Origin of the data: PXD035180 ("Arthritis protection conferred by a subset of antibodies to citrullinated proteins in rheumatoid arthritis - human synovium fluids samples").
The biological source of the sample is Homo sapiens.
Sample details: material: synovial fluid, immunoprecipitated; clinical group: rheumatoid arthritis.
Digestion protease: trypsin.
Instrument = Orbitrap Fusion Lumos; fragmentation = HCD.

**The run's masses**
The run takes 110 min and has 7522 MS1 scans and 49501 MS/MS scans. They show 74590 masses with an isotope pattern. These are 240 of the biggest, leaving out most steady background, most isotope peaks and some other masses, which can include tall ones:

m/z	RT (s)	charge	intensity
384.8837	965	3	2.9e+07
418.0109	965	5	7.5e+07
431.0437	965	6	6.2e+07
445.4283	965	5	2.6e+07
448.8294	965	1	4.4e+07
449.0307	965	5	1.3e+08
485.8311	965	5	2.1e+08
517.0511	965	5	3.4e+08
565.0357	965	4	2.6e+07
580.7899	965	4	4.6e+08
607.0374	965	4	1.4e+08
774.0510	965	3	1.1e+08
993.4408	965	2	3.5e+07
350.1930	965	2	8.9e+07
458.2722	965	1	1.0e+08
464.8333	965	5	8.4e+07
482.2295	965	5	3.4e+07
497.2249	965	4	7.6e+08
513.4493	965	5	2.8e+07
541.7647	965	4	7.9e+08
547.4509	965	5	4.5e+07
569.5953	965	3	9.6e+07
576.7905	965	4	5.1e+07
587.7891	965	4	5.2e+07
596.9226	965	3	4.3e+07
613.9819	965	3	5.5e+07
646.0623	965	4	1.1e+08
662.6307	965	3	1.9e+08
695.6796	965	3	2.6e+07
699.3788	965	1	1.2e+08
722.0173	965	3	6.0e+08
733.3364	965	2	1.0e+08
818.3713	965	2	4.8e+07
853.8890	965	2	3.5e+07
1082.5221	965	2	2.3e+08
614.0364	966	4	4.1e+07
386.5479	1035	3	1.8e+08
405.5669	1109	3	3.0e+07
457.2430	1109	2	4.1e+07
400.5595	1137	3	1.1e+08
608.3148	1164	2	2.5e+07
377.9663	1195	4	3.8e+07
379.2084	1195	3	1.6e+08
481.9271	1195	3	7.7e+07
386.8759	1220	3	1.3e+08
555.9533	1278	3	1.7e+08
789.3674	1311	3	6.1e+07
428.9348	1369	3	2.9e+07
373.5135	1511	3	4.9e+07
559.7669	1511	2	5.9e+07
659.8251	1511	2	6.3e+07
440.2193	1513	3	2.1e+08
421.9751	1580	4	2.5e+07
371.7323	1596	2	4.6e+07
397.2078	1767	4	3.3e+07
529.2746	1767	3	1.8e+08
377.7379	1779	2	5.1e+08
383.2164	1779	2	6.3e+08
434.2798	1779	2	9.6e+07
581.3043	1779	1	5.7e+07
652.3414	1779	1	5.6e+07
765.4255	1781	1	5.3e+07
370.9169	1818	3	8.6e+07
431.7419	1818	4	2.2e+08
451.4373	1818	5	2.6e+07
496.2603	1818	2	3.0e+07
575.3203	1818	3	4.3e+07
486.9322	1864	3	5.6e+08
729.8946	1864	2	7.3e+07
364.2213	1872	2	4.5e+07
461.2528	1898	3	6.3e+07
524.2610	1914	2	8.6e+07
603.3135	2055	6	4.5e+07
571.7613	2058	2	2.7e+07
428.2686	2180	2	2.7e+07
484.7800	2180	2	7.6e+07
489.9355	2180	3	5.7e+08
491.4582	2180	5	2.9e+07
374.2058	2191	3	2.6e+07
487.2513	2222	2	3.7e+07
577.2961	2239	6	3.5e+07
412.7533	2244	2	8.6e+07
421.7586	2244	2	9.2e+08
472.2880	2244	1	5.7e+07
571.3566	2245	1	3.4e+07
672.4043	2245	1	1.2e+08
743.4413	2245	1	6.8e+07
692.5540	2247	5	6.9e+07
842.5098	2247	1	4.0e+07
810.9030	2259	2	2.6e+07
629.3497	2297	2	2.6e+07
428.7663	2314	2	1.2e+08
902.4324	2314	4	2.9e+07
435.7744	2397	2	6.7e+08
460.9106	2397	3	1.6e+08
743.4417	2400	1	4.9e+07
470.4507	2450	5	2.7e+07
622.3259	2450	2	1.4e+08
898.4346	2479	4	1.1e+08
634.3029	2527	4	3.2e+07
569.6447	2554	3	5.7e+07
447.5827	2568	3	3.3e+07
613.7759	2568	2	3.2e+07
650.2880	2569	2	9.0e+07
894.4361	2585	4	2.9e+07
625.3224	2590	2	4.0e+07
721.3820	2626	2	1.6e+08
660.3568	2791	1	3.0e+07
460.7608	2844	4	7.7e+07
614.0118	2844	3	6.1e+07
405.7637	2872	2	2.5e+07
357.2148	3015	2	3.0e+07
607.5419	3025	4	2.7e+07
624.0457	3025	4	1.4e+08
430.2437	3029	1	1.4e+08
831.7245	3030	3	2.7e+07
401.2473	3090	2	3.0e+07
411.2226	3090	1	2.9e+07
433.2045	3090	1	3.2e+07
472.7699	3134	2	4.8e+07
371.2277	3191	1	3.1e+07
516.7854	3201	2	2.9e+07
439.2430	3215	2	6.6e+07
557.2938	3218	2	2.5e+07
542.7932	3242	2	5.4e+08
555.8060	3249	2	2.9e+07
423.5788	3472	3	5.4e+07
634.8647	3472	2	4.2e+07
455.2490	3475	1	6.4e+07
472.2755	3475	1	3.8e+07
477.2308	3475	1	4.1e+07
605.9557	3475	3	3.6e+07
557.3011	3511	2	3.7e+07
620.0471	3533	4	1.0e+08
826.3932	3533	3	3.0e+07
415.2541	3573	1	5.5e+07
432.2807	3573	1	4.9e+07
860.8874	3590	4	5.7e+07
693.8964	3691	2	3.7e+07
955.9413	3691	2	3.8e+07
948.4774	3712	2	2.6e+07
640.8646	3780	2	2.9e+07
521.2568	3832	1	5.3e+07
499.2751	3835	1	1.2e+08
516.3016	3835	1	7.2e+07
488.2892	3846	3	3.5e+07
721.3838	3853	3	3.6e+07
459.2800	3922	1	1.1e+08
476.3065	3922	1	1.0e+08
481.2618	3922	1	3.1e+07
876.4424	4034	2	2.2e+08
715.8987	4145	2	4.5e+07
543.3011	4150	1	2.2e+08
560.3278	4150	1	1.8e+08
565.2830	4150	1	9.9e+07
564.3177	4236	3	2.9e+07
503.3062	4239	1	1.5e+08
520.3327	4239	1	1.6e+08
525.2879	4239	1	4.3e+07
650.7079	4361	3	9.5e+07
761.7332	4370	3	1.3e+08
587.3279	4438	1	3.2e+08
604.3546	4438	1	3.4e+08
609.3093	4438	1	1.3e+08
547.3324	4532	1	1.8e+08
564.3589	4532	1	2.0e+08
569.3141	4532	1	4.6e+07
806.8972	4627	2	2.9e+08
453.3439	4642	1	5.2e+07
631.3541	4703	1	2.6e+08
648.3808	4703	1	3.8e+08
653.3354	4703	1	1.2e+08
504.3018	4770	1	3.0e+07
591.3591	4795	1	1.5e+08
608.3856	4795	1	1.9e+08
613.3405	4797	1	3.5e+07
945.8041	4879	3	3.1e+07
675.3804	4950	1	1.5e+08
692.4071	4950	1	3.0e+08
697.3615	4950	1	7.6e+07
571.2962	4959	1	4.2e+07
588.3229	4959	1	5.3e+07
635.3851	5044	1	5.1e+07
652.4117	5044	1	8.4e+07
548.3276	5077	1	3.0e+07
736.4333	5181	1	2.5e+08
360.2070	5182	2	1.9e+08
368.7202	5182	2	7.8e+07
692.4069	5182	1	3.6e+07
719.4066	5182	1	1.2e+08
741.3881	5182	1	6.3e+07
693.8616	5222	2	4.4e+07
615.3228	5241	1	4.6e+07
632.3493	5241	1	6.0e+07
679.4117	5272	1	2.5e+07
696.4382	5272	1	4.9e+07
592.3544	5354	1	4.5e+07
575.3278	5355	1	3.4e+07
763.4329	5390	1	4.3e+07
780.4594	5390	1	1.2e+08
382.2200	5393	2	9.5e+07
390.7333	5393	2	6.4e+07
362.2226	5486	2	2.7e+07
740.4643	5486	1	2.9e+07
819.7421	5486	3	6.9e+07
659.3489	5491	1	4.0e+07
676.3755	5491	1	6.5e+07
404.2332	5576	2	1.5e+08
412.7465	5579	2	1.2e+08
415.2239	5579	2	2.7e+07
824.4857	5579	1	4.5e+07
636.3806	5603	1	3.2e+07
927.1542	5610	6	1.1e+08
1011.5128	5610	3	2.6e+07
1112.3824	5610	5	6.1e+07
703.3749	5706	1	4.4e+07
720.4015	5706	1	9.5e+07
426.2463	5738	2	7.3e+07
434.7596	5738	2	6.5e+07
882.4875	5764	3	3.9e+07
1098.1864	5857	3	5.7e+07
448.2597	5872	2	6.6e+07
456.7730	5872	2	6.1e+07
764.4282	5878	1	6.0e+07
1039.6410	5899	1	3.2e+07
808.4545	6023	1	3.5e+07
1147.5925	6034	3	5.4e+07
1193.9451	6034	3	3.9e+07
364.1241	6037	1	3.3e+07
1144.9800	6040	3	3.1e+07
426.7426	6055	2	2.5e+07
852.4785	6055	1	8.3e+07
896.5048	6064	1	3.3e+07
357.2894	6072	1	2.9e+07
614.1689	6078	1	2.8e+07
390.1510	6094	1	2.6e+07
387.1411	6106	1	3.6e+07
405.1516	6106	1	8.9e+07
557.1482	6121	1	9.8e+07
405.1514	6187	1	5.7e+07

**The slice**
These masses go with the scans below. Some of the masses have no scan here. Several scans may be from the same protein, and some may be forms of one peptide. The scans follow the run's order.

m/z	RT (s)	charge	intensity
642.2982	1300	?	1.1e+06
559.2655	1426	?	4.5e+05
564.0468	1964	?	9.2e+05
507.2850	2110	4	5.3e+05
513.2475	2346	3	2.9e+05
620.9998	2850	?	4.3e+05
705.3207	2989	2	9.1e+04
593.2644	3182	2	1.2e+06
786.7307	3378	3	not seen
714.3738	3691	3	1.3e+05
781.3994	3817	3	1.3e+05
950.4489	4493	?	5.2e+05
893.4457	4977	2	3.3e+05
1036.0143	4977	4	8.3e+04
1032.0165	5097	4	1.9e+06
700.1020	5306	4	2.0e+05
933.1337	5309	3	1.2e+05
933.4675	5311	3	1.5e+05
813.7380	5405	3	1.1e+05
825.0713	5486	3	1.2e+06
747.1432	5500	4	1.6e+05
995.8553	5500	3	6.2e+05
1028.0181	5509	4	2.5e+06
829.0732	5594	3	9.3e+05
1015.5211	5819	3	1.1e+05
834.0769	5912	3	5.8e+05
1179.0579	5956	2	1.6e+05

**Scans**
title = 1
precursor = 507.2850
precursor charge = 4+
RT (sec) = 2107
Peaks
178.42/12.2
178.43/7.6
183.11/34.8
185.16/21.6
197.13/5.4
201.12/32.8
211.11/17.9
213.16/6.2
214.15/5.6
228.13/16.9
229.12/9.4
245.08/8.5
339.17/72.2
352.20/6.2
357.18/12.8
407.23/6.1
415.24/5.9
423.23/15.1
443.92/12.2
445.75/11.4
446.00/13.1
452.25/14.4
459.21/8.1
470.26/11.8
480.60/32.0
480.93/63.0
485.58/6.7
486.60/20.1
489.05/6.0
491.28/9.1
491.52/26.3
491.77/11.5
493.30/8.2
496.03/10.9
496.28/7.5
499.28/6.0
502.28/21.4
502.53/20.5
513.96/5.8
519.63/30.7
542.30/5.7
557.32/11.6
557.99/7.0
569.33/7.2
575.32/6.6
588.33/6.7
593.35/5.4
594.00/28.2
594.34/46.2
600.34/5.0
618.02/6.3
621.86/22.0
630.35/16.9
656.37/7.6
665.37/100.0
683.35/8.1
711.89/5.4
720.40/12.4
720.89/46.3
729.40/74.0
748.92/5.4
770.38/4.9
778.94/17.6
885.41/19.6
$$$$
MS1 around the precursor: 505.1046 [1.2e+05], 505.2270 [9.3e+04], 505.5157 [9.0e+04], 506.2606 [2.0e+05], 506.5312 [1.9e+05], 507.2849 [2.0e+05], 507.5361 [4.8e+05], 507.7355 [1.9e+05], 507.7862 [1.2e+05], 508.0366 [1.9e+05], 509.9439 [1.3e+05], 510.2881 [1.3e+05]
ID: EVQLVQSGAEVKKPGESLK - confident
Source protein: Immunoglobulin heavy variable 5-51 (IGHV5-51, A0A0C4DH38)
Fragment matches: 630.35 y6, 493.30 y9^2, 593.35 y11^2, 621.86 y12^2, 665.37 y13^2, 443.92 y13^3, 729.40 y14^2, 486.60 y14^3, 778.94 y15^2, 519.63 y15^3, 557.32 y16^3, 229.12 b2, 357.18 b3, 470.26 b4, 569.33 b5, 656.37 y13-18^2, 720.40 y14-18^2, 720.89 y14-17^2, 211.11 b2-18, 339.17 b3-18, 452.25 b4-18, 201.12 a2, 185.16 internal-LV-28, 213.16 internal-LV, 228.13 internal-VQ

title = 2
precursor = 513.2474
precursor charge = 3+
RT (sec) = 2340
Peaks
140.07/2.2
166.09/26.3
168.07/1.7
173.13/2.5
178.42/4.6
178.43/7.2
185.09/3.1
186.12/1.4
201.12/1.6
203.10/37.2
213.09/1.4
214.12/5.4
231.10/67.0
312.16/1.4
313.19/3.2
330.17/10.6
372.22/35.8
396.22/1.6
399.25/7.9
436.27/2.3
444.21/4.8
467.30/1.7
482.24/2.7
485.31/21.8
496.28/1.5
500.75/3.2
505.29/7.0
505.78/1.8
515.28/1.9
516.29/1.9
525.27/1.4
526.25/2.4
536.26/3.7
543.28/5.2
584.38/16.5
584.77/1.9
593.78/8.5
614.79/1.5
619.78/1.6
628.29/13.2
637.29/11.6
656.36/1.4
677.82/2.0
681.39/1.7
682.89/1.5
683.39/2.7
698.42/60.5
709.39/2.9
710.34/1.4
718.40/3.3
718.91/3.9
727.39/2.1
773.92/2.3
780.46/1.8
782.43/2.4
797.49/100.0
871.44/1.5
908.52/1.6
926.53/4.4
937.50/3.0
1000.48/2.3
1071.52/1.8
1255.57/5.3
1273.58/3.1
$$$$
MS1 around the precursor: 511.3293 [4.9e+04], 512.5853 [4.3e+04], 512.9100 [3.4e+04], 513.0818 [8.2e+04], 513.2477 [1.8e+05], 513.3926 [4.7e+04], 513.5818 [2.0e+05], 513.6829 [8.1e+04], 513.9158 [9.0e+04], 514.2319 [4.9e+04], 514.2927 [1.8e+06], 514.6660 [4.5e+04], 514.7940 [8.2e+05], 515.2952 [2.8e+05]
ID: KGHIYQGSEADSVF - confident
Source protein: Complement C1q subcomponent subunit A (C1QA, P02745)
Fragment matches: 166.09 y1, 186.12 b2, 436.27 b4, 727.39 b6, 871.44 b8, 1000.48 b9, 500.75 b9^2, 1071.52 b10, 536.26 b10^2, 593.78 b11^2, 1273.58 b12, 637.29 b12^2, 584.77 b11-18^2, 1255.57 b12-18, 628.29 b12-18^2, 677.82 b13-18^2

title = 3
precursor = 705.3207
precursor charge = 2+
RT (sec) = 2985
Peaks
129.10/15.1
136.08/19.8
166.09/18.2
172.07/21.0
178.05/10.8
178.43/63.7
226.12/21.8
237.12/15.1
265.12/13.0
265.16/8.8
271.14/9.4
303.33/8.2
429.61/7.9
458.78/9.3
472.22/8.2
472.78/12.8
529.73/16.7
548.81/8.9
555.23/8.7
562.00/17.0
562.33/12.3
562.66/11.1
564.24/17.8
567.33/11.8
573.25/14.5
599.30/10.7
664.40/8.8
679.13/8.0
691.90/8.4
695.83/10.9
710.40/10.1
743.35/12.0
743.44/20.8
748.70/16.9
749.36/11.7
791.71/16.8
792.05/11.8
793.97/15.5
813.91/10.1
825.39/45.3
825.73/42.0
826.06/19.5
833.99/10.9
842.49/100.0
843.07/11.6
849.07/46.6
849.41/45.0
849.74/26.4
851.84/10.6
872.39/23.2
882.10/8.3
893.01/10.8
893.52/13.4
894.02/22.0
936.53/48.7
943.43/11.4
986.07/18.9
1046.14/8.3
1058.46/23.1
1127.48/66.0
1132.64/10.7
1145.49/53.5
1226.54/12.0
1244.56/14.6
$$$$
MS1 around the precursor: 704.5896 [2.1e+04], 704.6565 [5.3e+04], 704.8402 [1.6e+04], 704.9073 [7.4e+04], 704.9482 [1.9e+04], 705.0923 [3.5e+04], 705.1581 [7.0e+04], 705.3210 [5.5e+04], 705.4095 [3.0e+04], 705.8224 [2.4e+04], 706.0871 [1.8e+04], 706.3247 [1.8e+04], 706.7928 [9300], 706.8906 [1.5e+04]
Against scan 2, the neutral mass is about 128.09 Da lighter. Recurring here: that scan's y1. Shifted by that mass, divided by the ion's charge: scan 2's b6 to 599.30 (b5 here), b8 to 743.35 (b7 here), b9 to 872.39 (b8 here), b10 to 943.43 (b9 here), b10^2 to 472.22 (b9^2 here).
ID: GHIYQGSEADSVF - confident
Source protein: Complement C1q subcomponent subunit A (C1QA, P02745)
Fragment matches: 166.09 y1, 265.16 y2, 599.30 b5, 743.35 b7, 872.39 b8, 943.43 b9, 472.22 b9^2, 1058.46 b10, 529.73 b10^2, 1145.49 b11, 573.25 b11^2, 1244.56 b12, 1127.48 b11-18, 564.24 b11-18^2, 1226.54 b12-18, 136.08 imm(Y)

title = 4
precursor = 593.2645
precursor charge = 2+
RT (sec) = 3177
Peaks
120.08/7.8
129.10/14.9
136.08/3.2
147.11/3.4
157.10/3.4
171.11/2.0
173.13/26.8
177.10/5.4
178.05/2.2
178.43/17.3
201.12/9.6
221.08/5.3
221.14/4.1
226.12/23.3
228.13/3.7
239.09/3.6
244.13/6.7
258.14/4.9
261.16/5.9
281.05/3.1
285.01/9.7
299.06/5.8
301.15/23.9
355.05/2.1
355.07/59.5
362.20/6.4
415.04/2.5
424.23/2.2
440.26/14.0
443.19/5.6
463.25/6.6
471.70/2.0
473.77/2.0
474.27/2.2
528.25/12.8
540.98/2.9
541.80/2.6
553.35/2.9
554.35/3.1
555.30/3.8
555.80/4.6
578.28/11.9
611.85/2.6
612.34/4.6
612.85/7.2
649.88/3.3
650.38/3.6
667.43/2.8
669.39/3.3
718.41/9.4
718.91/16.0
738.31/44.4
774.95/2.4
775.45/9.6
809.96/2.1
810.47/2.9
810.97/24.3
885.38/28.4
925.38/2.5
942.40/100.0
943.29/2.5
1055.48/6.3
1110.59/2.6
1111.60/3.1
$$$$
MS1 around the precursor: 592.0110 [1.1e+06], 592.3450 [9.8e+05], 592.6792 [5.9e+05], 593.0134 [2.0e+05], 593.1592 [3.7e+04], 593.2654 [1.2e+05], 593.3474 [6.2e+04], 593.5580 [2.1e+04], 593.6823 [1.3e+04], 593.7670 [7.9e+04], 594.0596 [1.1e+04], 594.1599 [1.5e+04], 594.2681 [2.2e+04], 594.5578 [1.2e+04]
ID: [Carbamyl]-SLGFC[Carbamidomethyl]DTTNK - probable
Source protein: Complement C1q subcomponent subunit A (C1QA, P02745)
Fragment matches: 147.11 y1, 261.16 y2, 362.20 y3, 463.25 y4, 578.28 y5, 738.31 y6, 885.38 y7, 443.19 y7^2, 942.40 y8, 471.70 y8^2, 1055.48 y9, 528.25 y9^2, 244.13 b2, 301.15 b3, 129.10 y1-18, 226.12 b2-18, 171.11 internal-LG, 120.08 imm(F)

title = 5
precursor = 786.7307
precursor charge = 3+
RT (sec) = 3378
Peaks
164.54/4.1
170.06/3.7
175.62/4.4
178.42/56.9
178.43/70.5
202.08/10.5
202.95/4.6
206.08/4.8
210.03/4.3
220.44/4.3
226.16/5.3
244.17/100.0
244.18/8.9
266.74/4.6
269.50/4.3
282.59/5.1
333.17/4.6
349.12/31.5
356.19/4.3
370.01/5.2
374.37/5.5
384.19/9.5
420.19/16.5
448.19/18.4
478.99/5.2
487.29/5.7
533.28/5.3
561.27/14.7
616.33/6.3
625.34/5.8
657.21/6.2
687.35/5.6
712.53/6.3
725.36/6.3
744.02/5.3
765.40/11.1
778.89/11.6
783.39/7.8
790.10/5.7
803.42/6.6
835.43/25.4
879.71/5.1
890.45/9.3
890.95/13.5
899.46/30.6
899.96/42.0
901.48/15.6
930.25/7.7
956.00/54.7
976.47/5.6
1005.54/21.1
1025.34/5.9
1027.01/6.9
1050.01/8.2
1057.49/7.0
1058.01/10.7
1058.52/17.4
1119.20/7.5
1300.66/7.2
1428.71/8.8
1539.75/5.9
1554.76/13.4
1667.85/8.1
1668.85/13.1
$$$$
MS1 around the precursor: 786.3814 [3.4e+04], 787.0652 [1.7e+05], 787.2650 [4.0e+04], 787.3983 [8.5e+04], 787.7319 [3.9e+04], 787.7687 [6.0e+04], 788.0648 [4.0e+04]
ID: SGGM[Oxidation]VLQLQQGDQVWVEKDPK - confident
Source protein: Complement C1q subcomponent subunit A (C1QA, P02745)
Fragment matches: 244.17 y2, 487.29 y4, 616.33 y5, 901.48 y7, 1300.66 y11, 1428.71 y12, 778.89 y13^2, 835.43 y14^2, 899.46 y15^2, 956.00 y16^2, 1005.54 y17^2, 202.08 b3, 349.12 b4, 448.19 b5, 561.27 b6, 1058.01 b19^2, 226.16 y2-18, 1539.75 y13-17, 890.45 y15-18^2, 890.95 y15-17^2, 384.19 b5-64, 420.19 a5, 533.28 a6, 765.40 prec-64^3, 899.96 y15^2+i, 1058.52 b19^2+i

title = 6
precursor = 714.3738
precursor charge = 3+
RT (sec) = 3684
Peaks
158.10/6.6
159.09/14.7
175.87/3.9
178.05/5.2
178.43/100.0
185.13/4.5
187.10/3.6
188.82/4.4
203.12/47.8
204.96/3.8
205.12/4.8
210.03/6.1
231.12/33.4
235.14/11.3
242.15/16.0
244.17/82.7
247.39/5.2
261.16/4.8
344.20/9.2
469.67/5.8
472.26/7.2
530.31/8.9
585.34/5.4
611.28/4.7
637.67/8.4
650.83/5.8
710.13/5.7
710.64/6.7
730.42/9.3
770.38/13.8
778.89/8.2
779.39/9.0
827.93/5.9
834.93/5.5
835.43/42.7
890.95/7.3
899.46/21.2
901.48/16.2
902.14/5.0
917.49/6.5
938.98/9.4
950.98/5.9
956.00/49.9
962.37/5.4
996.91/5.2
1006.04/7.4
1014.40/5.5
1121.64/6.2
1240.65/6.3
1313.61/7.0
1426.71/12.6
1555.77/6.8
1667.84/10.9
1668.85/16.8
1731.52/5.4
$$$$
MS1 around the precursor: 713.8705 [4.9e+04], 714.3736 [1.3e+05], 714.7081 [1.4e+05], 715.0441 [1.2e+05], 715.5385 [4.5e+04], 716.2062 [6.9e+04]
Against scan 5, the neutral mass is about 217.07 Da lighter. Shared peaks include that scan's y2, y7, y13^2, y14^2, y15^2 and y16^2. Shifted by that mass: that scan's b5 to 231.12 (b2 here), b6 to 344.20 (b3 here).
ID: MVLQLQQGDQVWVEKDPK - probable
Source protein: Complement C1q subcomponent subunit A (C1QA, P02745)
Fragment matches: 244.17 y2, 901.48 y7, 650.83 y11^2, 778.89 y13^2, 835.43 y14^2, 899.46 y15^2, 956.00 y16^2, 637.67 y16^3, 231.12 b2, 344.20 b3, 472.26 b4, 585.34 b5, 1240.65 b11, 1426.71 b12, 235.14 y4-18^2, 770.38 y13-17^2, 890.95 y15-17^2, 203.12 a2, 242.15 internal-LQ, 159.09 imm(W), 779.39 y13^2+i

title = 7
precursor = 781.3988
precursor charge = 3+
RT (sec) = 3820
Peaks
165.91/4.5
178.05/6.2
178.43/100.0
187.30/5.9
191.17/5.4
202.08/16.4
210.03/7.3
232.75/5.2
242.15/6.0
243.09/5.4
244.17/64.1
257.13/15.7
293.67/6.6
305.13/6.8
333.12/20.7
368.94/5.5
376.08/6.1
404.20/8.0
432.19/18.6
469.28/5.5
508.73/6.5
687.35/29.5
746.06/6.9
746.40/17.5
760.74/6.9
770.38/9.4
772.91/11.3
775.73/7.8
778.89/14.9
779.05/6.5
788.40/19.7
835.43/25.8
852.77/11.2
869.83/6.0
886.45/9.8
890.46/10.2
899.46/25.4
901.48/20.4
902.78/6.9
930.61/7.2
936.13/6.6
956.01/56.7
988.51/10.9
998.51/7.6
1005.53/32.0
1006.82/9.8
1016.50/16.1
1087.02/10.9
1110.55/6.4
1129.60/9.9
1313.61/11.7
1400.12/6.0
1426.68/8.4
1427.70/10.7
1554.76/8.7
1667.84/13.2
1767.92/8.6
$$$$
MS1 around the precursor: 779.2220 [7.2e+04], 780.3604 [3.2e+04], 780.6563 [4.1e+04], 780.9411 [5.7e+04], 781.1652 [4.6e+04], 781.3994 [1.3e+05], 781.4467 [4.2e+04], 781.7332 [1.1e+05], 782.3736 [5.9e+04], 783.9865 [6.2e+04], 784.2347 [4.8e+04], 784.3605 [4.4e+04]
Compared with scan 5, the neutral mass is about 16.00 Da lighter. The peaks in common include that scan's b3, y2, y7, y13^2, y14^2, y15^2, y16^2 and y17^2. Shifted by that mass: scan 5's b4 to 333.12, b5 to 432.19.
ID: SGGMVLQLQQGDQVWVEKDPK - probable
Source protein: Complement C1q subcomponent subunit A (C1QA, P02745)
Fragment matches: 244.17 y2, 901.48 y7, 778.89 y13^2, 835.43 y14^2, 899.46 y15^2, 956.01 y16^2, 1005.53 y17^2, 202.08 b3, 333.12 b4, 432.19 b5, 469.28 y4-18, 770.38 y13-17^2, 890.46 y15-18^2, 305.13 a4, 404.20 a5, 775.73 prec-17^3, 242.15 internal-LQ, 257.13 internal-QQ

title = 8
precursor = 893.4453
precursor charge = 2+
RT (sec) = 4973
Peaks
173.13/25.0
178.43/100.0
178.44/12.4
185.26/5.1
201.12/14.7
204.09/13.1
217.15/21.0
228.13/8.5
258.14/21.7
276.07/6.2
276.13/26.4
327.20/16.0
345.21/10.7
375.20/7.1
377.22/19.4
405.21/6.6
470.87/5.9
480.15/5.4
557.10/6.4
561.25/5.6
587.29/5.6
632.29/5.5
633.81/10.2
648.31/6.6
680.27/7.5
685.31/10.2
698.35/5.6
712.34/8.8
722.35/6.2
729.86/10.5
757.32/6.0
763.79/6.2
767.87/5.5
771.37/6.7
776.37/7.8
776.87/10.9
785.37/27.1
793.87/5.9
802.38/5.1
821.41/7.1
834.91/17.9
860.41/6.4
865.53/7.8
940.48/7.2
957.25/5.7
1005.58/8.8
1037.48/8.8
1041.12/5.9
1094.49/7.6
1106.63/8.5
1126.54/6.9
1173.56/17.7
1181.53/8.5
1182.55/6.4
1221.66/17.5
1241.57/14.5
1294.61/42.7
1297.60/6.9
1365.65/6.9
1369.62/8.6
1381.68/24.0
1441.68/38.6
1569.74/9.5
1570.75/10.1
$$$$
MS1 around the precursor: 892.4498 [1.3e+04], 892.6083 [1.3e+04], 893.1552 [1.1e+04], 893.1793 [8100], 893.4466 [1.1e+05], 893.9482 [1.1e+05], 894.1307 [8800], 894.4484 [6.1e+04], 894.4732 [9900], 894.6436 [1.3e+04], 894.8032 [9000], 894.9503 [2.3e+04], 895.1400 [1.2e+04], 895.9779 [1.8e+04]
ID: SLGFC[Carbamidomethyl]DTTNKGLFQVV - confident
Source protein: Complement C1q subcomponent subunit A (C1QA, P02745)
Fragment matches: 217.15 y2, 345.21 y3, 1005.58 y9, 1106.63 y10, 1221.66 y11, 1381.68 y12, 201.12 b2, 258.14 b3, 405.21 b4, 680.27 b6, 1181.53 b11, 1294.61 b12, 1441.68 b13, 1569.74 b14, 785.37 b14^2, 834.91 b15^2, 327.20 y3-18, 712.34 b13-18^2, 776.37 b14-18^2, 776.87 b14-17^2, 173.13 a2, 377.22 a4, 228.13 internal-QV, 276.07 internal-C[Carbamidomethyl]D, 276.13 internal-FQ, 375.20 internal-FQV, 480.15 internal-GFC[Carbamidomethyl]D, 1570.75 b14+i

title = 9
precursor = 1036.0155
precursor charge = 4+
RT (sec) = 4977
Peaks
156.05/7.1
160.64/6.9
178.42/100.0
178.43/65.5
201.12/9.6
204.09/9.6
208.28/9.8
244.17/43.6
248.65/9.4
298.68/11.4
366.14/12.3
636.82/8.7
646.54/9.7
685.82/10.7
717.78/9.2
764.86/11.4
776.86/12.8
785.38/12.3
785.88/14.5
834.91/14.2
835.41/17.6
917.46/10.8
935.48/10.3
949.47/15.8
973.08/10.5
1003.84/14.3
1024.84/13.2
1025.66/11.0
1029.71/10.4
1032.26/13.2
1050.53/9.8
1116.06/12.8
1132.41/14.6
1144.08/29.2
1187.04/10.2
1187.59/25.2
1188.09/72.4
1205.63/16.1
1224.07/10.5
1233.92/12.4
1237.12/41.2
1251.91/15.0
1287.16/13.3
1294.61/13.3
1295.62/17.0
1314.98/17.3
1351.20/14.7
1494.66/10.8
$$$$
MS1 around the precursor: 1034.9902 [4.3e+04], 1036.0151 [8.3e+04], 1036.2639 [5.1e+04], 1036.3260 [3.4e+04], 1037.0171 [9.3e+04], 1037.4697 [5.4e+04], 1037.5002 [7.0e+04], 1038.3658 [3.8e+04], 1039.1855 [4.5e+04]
ID: SLGFC[Carbamidomethyl]DTTNKGLFQVVSGGM[Oxidation]VLQLQQGDQVW[Oxidation]VEKDPK - unlikely
Source protein: Complement C1q subcomponent subunit A (C1QA, P02745), if the peptide is right
Fragment matches: 244.17 y2, 1144.08 y20^2, 1187.59 y21^2, 1237.12 y22^2, 201.12 b2, 1294.61 b12, 785.38 b14^2, 834.91 b15^2, 776.86 b14-17^2, 785.88 b14^2+i, 835.41 b15^2+i, 1295.62 b12+i

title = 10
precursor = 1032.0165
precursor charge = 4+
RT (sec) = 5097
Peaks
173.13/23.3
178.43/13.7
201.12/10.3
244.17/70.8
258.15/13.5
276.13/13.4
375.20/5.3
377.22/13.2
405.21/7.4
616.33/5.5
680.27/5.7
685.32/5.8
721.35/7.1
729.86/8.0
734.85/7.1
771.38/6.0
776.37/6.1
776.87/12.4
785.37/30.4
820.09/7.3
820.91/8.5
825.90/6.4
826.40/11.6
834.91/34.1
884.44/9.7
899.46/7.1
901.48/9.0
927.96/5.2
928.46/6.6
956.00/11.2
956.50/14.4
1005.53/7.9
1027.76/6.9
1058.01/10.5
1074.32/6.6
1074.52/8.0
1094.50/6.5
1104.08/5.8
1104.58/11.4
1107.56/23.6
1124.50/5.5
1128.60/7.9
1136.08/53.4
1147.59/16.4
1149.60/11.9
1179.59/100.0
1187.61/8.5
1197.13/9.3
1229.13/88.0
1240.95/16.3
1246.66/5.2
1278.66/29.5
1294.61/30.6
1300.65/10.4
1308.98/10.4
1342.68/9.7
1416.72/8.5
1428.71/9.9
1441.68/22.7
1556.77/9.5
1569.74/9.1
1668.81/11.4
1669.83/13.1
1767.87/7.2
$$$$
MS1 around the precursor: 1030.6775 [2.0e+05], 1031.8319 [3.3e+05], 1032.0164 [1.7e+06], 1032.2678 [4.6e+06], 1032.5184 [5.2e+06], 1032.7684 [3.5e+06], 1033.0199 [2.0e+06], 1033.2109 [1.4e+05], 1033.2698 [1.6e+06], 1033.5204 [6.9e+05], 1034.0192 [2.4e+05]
Compared with scan 5, the neutral mass is about 1766.87 Da heavier. Recurring here: that scan's y2, y5, y7, y11, y12, y15^2, y16^2 and y17^2.
ID: SLGFC[Carbamidomethyl]DTTNKGLFQVVSGGM[Oxidation]VLQLQQGDQVWVEKDPK - confident
Source protein: Complement C1q subcomponent subunit A (C1QA, P02745)
Fragment matches: 244.17 y2, 616.33 y5, 901.48 y7, 1128.60 y9, 1300.65 y11, 1428.71 y12, 1556.77 y13, 899.46 y15^2, 956.00 y16^2, 1005.53 y17^2, 1107.56 y19^2, 1136.08 y20^2, 1179.59 y21^2, 1229.13 y22^2, 1278.66 y23^2, 1342.68 y24^2, 1187.61 y32^3, 1240.95 y33^3, 1308.98 y35^3, 201.12 b2, 258.15 b3, 405.21 b4, 680.27 b6, 1124.50 b10, 1294.61 b12, 1441.68 b13, 721.35 b13^2, 1569.74 b14, 785.37 b14^2, 1668.81 b15, 834.91 b15^2, 1767.87 b16, 884.44 b16^2, 927.96 b17^2, 1104.08 y20-64^2, 1147.59 y21-64^2, 1197.13 y22-64^2, 1246.66 y23-64^2, 776.37 b14-18^2, 776.87 b14-17^2, 825.90 b15-18^2, 826.40 b15-17^2, 173.13 a2, 377.22 a4, 1027.76 prec-17^4, 276.13 internal-FQ, 375.20 internal-FQV, 928.46 b17^2+i, 956.50 y16^2+i, 1104.58 y20-64^2+i, 1669.83 b15+i

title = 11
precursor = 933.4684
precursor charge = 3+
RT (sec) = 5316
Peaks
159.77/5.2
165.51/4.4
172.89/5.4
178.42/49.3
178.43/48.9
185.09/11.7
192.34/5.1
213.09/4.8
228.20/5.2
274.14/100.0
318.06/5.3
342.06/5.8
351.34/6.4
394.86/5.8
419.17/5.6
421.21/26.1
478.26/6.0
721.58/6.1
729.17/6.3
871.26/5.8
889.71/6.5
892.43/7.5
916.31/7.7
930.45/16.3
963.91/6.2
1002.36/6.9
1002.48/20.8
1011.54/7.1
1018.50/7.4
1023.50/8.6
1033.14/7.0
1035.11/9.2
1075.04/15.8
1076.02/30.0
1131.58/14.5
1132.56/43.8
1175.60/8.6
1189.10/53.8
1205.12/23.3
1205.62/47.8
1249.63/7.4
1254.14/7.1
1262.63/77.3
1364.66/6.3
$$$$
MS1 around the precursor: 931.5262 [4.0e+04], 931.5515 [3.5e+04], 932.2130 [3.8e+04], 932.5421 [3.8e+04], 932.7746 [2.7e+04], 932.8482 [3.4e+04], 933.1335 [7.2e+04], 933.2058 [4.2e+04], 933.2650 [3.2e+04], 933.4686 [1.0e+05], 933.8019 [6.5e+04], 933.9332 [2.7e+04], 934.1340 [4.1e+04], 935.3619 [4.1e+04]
ID: DPKKGHIYQGSEADSVFSGFLIFPSA as its M+1 isotope - probable
Source protein: Complement C1q subcomponent subunit A (C1QA, P02745)
Fragment matches: 274.14 y3, 421.21 y4, 213.09 b2, 930.45 b17^2, 1002.48 b19^2, 1076.02 b20^2, 1132.56 b21^2, 1189.10 b22^2, 1262.63 b23^2, 185.09 a2

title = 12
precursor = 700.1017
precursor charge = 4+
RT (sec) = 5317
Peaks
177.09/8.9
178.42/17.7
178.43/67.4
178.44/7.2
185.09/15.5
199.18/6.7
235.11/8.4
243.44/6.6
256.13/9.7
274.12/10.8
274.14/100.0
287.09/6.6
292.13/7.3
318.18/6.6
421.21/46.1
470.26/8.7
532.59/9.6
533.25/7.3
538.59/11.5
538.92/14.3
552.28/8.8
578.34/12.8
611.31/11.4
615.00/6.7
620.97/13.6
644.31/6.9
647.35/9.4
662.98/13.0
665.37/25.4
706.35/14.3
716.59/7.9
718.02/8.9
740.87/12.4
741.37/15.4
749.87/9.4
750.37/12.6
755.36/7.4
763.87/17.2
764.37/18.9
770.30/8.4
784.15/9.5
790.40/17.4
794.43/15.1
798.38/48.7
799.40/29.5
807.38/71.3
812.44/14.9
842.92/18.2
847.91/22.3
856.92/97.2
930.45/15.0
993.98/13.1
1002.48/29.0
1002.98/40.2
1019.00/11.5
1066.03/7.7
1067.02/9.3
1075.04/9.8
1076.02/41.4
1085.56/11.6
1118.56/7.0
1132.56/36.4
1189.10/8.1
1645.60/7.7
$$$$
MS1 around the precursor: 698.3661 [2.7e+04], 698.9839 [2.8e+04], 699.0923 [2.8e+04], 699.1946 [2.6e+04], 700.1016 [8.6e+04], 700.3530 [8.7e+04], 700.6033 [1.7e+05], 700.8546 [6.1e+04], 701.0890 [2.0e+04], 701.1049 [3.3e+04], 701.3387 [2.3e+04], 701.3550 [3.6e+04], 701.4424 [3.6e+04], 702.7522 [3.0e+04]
ID: DPKKGHIYQGSEADSVFSGFLIFPSA - probable
Source protein: Complement C1q subcomponent subunit A (C1QA, P02745)
Fragment matches: 177.09 y2, 274.14 y3, 421.21 y4, 1085.56 y10, 470.26 b8^2, 706.35 b13^2, 763.87 b14^2, 807.38 b15^2, 538.59 b15^3, 856.92 b16^2, 930.45 b17^2, 1002.48 b19^2, 1076.02 b20^2, 1132.56 b21^2, 1189.10 b22^2, 256.13 y3-18, 798.38 b15-18^2, 847.91 b16-18^2, 185.09 a2, 235.11 internal-FS, 292.13 internal-YQ, 318.18 internal-GFL, 538.92 b15^3+i, 764.37 b14^2+i, 1002.98 b19^2+i

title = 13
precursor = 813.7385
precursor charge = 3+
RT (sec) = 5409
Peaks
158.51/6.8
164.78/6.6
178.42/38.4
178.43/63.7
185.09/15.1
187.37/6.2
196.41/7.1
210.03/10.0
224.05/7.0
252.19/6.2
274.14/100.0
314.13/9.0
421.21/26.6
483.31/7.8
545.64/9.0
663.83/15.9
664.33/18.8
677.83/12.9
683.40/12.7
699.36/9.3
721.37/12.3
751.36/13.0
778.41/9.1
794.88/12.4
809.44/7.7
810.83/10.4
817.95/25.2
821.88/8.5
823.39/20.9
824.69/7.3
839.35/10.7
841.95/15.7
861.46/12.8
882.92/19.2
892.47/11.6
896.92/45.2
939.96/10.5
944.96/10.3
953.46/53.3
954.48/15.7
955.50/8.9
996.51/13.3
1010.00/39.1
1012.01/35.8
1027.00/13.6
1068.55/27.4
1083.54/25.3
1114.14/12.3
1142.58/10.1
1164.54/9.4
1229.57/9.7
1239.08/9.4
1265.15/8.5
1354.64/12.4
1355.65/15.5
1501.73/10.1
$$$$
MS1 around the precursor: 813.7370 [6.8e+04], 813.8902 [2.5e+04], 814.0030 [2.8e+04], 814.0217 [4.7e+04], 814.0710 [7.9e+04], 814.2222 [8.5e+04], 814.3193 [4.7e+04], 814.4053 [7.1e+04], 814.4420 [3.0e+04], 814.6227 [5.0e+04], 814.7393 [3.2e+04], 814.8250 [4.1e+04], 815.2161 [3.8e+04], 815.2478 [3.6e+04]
ID: KGHIYQGSEAD[Dehydrated]SVFSGFLIFPSA - unlikely; KGHIYQGS[Dehydrated]EADSVFSGFLIFPSA - unlikely; KGHIYQGSEADS[Dehydrated]VFSGFLIFPSA - unlikely; KGHIYQGSE[Dehydrated]ADSVFSGFLIFPSA - unlikely
These differ only in where the modification sits.
Source protein: Complement C1q subcomponent subunit A (C1QA, P02745), if the peptide is right
Fragment matches under the best match: 274.14 y3, 421.21 y4, 1354.64 b13, 677.83 b13^2, 751.36 b14^2, 794.88 b15^2, 823.39 b16^2, 896.92 b17^2, 953.46 b18^2, 1010.00 b19^2, 1083.54 b20^2, 944.96 b18-17^2, 1355.65 b13+i

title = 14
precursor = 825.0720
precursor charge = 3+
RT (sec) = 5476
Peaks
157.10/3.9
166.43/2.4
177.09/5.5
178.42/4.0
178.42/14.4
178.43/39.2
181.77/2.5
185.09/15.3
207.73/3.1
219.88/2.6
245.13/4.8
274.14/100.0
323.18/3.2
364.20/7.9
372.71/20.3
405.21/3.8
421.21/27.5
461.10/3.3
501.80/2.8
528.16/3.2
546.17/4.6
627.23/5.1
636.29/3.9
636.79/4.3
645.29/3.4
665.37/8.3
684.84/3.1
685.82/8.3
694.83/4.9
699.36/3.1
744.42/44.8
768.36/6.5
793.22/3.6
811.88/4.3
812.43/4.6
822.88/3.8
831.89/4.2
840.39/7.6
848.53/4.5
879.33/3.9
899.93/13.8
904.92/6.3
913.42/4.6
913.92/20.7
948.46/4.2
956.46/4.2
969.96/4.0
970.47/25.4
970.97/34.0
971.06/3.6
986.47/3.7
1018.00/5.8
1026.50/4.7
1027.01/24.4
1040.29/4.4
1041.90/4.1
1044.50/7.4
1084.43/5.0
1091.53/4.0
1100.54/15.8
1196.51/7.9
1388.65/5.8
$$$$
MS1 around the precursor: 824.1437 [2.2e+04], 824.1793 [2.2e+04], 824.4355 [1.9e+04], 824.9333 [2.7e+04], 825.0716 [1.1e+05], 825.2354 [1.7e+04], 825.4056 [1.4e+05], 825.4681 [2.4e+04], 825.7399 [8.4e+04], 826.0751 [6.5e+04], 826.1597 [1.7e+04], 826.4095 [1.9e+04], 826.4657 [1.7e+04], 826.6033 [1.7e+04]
ID: unknown

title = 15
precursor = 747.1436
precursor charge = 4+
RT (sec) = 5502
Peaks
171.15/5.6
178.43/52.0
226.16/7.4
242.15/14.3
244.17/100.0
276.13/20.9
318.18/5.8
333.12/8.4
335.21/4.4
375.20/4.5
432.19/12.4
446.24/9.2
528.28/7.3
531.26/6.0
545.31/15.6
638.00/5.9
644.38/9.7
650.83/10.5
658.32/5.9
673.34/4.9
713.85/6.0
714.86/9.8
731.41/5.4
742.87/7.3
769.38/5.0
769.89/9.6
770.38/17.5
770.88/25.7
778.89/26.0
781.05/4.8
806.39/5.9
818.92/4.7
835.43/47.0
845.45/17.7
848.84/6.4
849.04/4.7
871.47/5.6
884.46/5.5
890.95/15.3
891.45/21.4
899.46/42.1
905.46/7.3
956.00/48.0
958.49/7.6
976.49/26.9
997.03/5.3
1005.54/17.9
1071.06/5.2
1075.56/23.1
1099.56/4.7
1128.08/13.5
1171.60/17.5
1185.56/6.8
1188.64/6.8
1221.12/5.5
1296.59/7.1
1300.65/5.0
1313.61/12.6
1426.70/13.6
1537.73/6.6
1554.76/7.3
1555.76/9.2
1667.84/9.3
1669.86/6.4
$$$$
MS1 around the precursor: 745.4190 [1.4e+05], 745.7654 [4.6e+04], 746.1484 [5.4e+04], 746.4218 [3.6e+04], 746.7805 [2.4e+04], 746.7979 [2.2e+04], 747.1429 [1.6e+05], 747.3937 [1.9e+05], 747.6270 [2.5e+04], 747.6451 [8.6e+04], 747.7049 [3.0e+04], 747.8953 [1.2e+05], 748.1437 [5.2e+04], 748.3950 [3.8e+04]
Against scan 7, this peptide measures about 643.37 Da heavier. Shared peaks include scan 7's y2, y13^2, y14^2, y15^2, y16^2 and y17^2. Moved by the same mass: scan 7's b3 to 845.45 (b9 here), b4 to 976.49 (b10 here), b5 to 1075.56 (b11 here).
ID: GLFQVVSGGMVLQLQQGDQVWVEKDPK - confident
Source protein: Complement C1q subcomponent subunit A (C1QA, P02745)
Fragment matches: 244.17 y2, 1300.65 y11, 650.83 y11^2, 714.86 y12^2, 778.89 y13^2, 1669.86 y14, 835.43 y14^2, 899.46 y15^2, 956.00 y16^2, 1005.54 y17^2, 1071.06 y18^2, 1099.56 y19^2, 1128.08 y20^2, 1171.60 y21^2, 1221.12 y22^2, 318.18 b3, 446.24 b4, 545.31 b5, 644.38 b6, 731.41 b7, 845.45 b9, 976.49 b10, 1075.56 b11, 1188.64 b12, 226.16 y2-18, 884.46 y7-17, 769.89 y13-18^2, 770.38 y13-17^2, 890.95 y15-17^2, 997.03 y17-17^2, 528.28 b5-17, 958.49 b10-18, 242.15 internal-LQ, 276.13 internal-FQ, 333.12 internal-SGGM, 375.20 internal-FQV, 770.88 y13-17^2+i, 891.45 y15-17^2+i

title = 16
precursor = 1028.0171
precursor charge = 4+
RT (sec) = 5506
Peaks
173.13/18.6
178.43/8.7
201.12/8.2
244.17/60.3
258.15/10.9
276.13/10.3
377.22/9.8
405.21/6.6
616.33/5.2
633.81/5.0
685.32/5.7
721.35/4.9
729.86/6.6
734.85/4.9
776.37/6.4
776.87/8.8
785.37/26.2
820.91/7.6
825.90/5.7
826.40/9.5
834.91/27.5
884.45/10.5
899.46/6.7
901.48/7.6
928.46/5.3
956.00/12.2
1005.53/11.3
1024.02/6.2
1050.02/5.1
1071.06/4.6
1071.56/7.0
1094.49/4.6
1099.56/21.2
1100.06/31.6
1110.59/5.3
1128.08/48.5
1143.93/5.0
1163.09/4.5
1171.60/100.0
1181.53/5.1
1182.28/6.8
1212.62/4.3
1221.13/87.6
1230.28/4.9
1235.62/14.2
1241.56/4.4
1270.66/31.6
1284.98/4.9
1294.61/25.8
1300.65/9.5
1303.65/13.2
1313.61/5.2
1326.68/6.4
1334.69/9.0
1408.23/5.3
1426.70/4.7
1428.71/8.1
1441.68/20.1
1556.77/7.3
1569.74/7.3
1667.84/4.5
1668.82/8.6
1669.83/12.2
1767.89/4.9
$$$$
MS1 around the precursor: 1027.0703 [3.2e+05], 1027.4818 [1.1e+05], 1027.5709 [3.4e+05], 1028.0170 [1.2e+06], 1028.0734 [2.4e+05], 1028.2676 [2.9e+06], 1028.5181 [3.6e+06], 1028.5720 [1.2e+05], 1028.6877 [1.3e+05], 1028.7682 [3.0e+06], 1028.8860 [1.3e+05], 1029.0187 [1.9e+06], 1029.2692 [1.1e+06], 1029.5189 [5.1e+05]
Against scan 10, this peptide measures about 16.00 Da lighter. Shared peaks include that scan's y5, y7, y11, y12, y13, y15^2, y16^2 and y17^2. Moved by the same mass, divided by the ion's charge: that scan's y19^2 to 1099.56, y20^2 to 1128.08, y21^2 to 1171.60, y22^2 to 1221.13, y23^2 to 1270.66.
ID: SLGFC[Carbamidomethyl]DTTNKGLFQVVSGGMVLQLQQGDQVWVEKDPK - confident
Source protein: Complement C1q subcomponent subunit A (C1QA, P02745)
Fragment matches: 244.17 y2, 616.33 y5, 901.48 y7, 1300.65 y11, 1428.71 y12, 1556.77 y13, 899.46 y15^2, 956.00 y16^2, 1005.53 y17^2, 1071.06 y18^2, 1099.56 y19^2, 1128.08 y20^2, 1171.60 y21^2, 1221.13 y22^2, 1270.66 y23^2, 1334.69 y24^2, 1408.23 y25^2, 1143.93 y31^3, 1182.28 y32^3, 1235.62 y33^3, 1303.65 y35^3, 201.12 b2, 258.15 b3, 405.21 b4, 1181.53 b11, 1294.61 b12, 1441.68 b13, 721.35 b13^2, 1569.74 b14, 785.37 b14^2, 1668.82 b15, 834.91 b15^2, 1767.89 b16, 884.45 b16^2, 1110.59 y9-18, 1163.09 y21-17^2, 1212.62 y22-17^2, 776.37 b14-18^2, 776.87 b14-17^2, 825.90 b15-18^2, 826.40 b15-17^2, 173.13 a2, 377.22 a4, 276.13 internal-FQ, 1071.56 y18^2+i, 1100.06 y19^2+i, 1669.83 b15+i

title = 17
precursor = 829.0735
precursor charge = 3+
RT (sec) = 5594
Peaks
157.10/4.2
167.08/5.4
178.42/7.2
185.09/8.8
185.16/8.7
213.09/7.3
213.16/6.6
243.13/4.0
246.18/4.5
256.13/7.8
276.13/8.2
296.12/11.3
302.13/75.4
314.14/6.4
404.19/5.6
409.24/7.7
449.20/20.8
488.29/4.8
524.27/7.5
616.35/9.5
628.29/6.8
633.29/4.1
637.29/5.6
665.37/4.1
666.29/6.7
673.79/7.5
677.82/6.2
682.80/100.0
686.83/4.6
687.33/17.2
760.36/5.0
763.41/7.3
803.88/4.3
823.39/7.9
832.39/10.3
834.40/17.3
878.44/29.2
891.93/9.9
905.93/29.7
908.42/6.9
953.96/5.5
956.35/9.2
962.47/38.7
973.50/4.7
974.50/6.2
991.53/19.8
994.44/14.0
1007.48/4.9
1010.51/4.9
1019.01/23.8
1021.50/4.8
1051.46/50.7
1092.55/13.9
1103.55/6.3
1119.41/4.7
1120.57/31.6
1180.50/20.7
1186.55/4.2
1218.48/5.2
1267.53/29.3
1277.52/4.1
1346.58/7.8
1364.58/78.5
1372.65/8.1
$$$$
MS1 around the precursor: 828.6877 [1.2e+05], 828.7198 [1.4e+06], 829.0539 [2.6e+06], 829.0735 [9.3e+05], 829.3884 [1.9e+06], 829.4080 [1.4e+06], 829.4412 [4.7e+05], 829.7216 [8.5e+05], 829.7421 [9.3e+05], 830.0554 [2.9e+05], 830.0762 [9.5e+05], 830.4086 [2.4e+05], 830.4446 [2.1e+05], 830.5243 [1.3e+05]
ID: KGHIYQGSEADSVFSGFLIFPS[Formyl]A - possible
Source protein: Complement C1q subcomponent subunit A (C1QA, P02745), if the peptide is right
Fragment matches: 302.13 y3, 449.20 y4, 1186.55 b11, 637.29 b12^2, 1372.65 b13, 686.83 b13^2, 760.36 b14^2, 803.88 b15^2, 832.39 b16^2, 905.93 b17^2, 962.47 b18^2, 1019.01 b19^2, 1092.55 b20^2, 628.29 b12-18^2, 677.82 b13-18^2, 953.96 b18-17^2

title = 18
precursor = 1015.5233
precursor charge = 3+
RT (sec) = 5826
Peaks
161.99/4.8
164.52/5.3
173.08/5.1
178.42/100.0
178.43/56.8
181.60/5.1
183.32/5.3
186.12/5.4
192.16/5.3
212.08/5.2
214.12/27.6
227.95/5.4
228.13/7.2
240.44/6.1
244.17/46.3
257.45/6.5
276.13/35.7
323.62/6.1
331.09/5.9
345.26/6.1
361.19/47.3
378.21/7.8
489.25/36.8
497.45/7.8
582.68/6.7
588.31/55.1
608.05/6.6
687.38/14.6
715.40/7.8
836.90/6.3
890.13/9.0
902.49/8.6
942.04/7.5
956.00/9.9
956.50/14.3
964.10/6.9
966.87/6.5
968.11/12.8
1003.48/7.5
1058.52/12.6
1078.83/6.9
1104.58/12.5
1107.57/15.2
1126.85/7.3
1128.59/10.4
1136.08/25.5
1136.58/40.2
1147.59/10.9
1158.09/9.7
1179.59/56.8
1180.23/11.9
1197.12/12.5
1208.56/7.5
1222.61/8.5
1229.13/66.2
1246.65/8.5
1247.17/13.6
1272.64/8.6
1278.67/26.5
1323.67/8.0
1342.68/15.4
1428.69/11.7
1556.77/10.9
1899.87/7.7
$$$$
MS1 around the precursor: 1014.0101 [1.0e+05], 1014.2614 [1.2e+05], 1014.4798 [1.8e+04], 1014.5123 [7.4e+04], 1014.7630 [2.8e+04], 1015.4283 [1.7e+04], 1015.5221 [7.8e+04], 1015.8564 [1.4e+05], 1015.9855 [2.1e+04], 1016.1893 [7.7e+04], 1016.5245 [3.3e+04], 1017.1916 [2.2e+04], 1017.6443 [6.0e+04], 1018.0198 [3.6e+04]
Against scan 10, this peptide measures about 1080.49 Da lighter. Shared peaks include that scan's y13, y16^2, y19^2, y20^2, y21^2, y22^2, y23^2 and y24^2. Moved by the same mass: scan 10's b12 to 214.12 (b2 here), b13 to 361.19 (b3 here), b14 to 489.25 (b4 here), b15 to 588.31 (b5 here), b16 to 687.38 (b6 here).
ID: [Carbamyl]-GLFQVVSGGM[Oxidation]VLQLQQGDQVWVEKDPK - probable
Source protein: Complement C1q subcomponent subunit A (C1QA, P02745)
Fragment matches: 244.17 y2, 715.40 y6, 1556.77 y13, 956.00 y16^2, 1107.57 y19^2, 1136.08 y20^2, 1179.59 y21^2, 1229.13 y22^2, 1278.67 y23^2, 1342.68 y24^2, 214.12 b2, 361.19 b3, 489.25 b4, 588.31 b5, 687.38 b6, 1147.59 y21-64^2, 1197.12 y22-64^2, 186.12 a2, 228.13 internal-QV, 276.13 internal-FQ, 956.50 y16^2+i, 1136.58 y20^2+i

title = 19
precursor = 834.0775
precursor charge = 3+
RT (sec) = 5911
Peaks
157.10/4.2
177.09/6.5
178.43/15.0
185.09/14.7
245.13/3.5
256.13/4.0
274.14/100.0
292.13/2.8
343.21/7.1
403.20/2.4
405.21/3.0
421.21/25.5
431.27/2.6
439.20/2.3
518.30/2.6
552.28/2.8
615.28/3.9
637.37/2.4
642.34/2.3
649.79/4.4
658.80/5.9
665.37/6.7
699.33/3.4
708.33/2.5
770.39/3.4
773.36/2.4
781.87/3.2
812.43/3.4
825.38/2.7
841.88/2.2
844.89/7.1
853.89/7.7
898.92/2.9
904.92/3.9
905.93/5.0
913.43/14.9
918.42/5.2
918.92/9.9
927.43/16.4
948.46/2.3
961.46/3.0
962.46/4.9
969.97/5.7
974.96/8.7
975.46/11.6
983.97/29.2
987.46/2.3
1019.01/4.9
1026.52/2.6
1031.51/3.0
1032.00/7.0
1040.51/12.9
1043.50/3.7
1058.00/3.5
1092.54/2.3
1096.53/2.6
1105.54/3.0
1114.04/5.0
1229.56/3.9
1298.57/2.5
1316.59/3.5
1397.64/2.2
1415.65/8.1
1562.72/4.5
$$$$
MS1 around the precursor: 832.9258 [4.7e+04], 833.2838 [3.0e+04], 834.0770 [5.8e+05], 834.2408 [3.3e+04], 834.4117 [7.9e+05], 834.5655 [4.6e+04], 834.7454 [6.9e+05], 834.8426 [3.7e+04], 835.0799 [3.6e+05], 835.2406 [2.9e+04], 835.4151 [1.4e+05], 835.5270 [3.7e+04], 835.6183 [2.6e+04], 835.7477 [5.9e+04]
ID: [Carbamyl]-KGHIYQGSEADSVFSGFLIFPSA - unlikely
Source protein: Complement C1q subcomponent subunit A (C1QA, P02745), if the peptide is right
Fragment matches: 177.09 y2, 274.14 y3, 421.21 y4, 642.34 b5, 770.39 b6, 1043.50 b9, 1229.56 b11, 615.28 b11^2, 1316.59 b12, 658.80 b12^2, 1415.65 b13, 708.33 b13^2, 1562.72 b14, 781.87 b14^2, 825.38 b15^2, 853.89 b16^2, 927.43 b17^2, 983.97 b18^2, 1040.51 b19^2, 1114.04 b20^2, 256.13 y3-18, 403.20 y4-18, 1298.57 b12-18, 649.79 b12-18^2, 1397.64 b13-18, 699.33 b13-18^2, 773.36 b14-17^2, 844.89 b16-18^2, 918.42 b17-18^2, 918.92 b17-17^2, 974.96 b18-18^2, 975.46 b18-17^2, 1031.51 b19-18^2, 1032.00 b19-17^2, 1105.54 b20-17^2, 157.10 internal-PS-28, 185.09 internal-PS, 245.13 internal-FP, 292.13 internal-YQ, 405.21 internal-IYQ, 431.27 internal-GFLI, 439.20 internal-FSGF

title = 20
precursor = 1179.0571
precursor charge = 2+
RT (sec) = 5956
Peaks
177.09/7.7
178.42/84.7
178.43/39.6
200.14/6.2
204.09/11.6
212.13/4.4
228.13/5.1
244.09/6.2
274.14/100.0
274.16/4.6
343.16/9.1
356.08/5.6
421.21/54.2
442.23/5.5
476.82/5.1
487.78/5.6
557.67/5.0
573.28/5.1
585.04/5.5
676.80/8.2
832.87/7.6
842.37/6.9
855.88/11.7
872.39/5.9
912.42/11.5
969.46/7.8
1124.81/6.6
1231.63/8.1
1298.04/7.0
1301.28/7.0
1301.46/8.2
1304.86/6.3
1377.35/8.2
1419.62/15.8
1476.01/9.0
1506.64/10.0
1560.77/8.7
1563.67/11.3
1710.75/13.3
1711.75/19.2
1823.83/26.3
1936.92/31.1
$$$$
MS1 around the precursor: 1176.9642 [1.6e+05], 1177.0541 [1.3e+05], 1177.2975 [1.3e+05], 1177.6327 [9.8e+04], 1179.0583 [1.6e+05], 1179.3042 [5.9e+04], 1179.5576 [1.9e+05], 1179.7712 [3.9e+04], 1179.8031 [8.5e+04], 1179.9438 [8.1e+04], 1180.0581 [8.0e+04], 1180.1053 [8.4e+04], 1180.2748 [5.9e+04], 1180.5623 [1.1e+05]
ID: GHIYQGSEADS[Formyl]VFSGFLIFPSA - unlikely
Source protein: Complement C1q subcomponent subunit A (C1QA, P02745), if the peptide is right
Fragment matches: 177.09 y2, 274.14 y3, 421.21 y4, 872.39 b8, 1419.62 b13, 1506.64 b14, 1563.67 b15, 1710.75 b16, 855.88 b16^2, 1823.83 b17, 912.42 b17^2, 1936.92 b18, 1711.75 b16+i

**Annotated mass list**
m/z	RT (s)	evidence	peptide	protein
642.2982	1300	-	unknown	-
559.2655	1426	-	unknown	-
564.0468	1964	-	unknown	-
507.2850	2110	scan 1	EVQLVQSGAEVKKPGESLK	IGHV5-51
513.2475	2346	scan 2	KGHIYQGSEADSVF	C1QA
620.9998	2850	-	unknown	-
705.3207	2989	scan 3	GHIYQGSEADSVF	C1QA
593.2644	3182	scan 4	[Carbamyl]-SLGFC[Carbamidomethyl]DTTNK	C1QA
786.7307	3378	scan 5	SGGM[Oxidation]VLQLQQGDQVWVEKDPK	C1QA
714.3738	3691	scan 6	MVLQLQQGDQVWVEKDPK	C1QA
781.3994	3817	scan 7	SGGMVLQLQQGDQVWVEKDPK	C1QA
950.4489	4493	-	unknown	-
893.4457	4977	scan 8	SLGFC[Carbamidomethyl]DTTNKGLFQVV	C1QA
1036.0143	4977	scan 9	SLGFC[Carbamidomethyl]DTTNKGLFQVVSGGM[Oxidation]VLQLQQGDQVW[Oxidation]VEKDPK (only a guess)	C1QA, if the peptide is right
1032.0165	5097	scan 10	SLGFC[Carbamidomethyl]DTTNKGLFQVVSGGM[Oxidation]VLQLQQGDQVWVEKDPK	C1QA
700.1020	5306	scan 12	DPKKGHIYQGSEADSVFSGFLIFPSA	C1QA
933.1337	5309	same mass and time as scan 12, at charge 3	DPKKGHIYQGSEADSVFSGFLIFPSA	C1QA
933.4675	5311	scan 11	DPKKGHIYQGSEADSVFSGFLIFPSA as its M+1 isotope	C1QA
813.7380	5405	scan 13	KGHIYQGSEAD[Dehydrated]SVFSGFLIFPSA (only a guess)	C1QA, if the peptide is right
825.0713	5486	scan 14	unknown	-
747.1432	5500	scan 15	GLFQVVSGGMVLQLQQGDQVWVEKDPK	C1QA
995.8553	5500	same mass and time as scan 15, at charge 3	GLFQVVSGGMVLQLQQGDQVWVEKDPK	C1QA
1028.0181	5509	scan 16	SLGFC[Carbamidomethyl]DTTNKGLFQVVSGGMVLQLQQGDQVWVEKDPK	C1QA
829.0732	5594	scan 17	KGHIYQGSEADSVFSGFLIFPS[Formyl]A (only a guess)	C1QA, if the peptide is right
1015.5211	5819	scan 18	[Carbamyl]-GLFQVVSGGM[Oxidation]VLQLQQGDQVWVEKDPK	C1QA
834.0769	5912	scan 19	[Carbamyl]-KGHIYQGSEADSVFSGFLIFPSA (only a guess)	C1QA, if the peptide is right
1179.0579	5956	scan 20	GHIYQGSEADS[Formyl]VFSGFLIFPSA (only a guess)	C1QA, if the peptide is right

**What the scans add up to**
- Scans 2, 3, 4, 5, 6, 7, 8, 10, 11, 12, 15, 16 and 18: 9 peptides of Complement C1q subcomponent subunit A (C1QA, P02745). These scans cover residues 186-245 of its 245 residues. Scans 9, 13, 17, 19 and 20 may belong here too.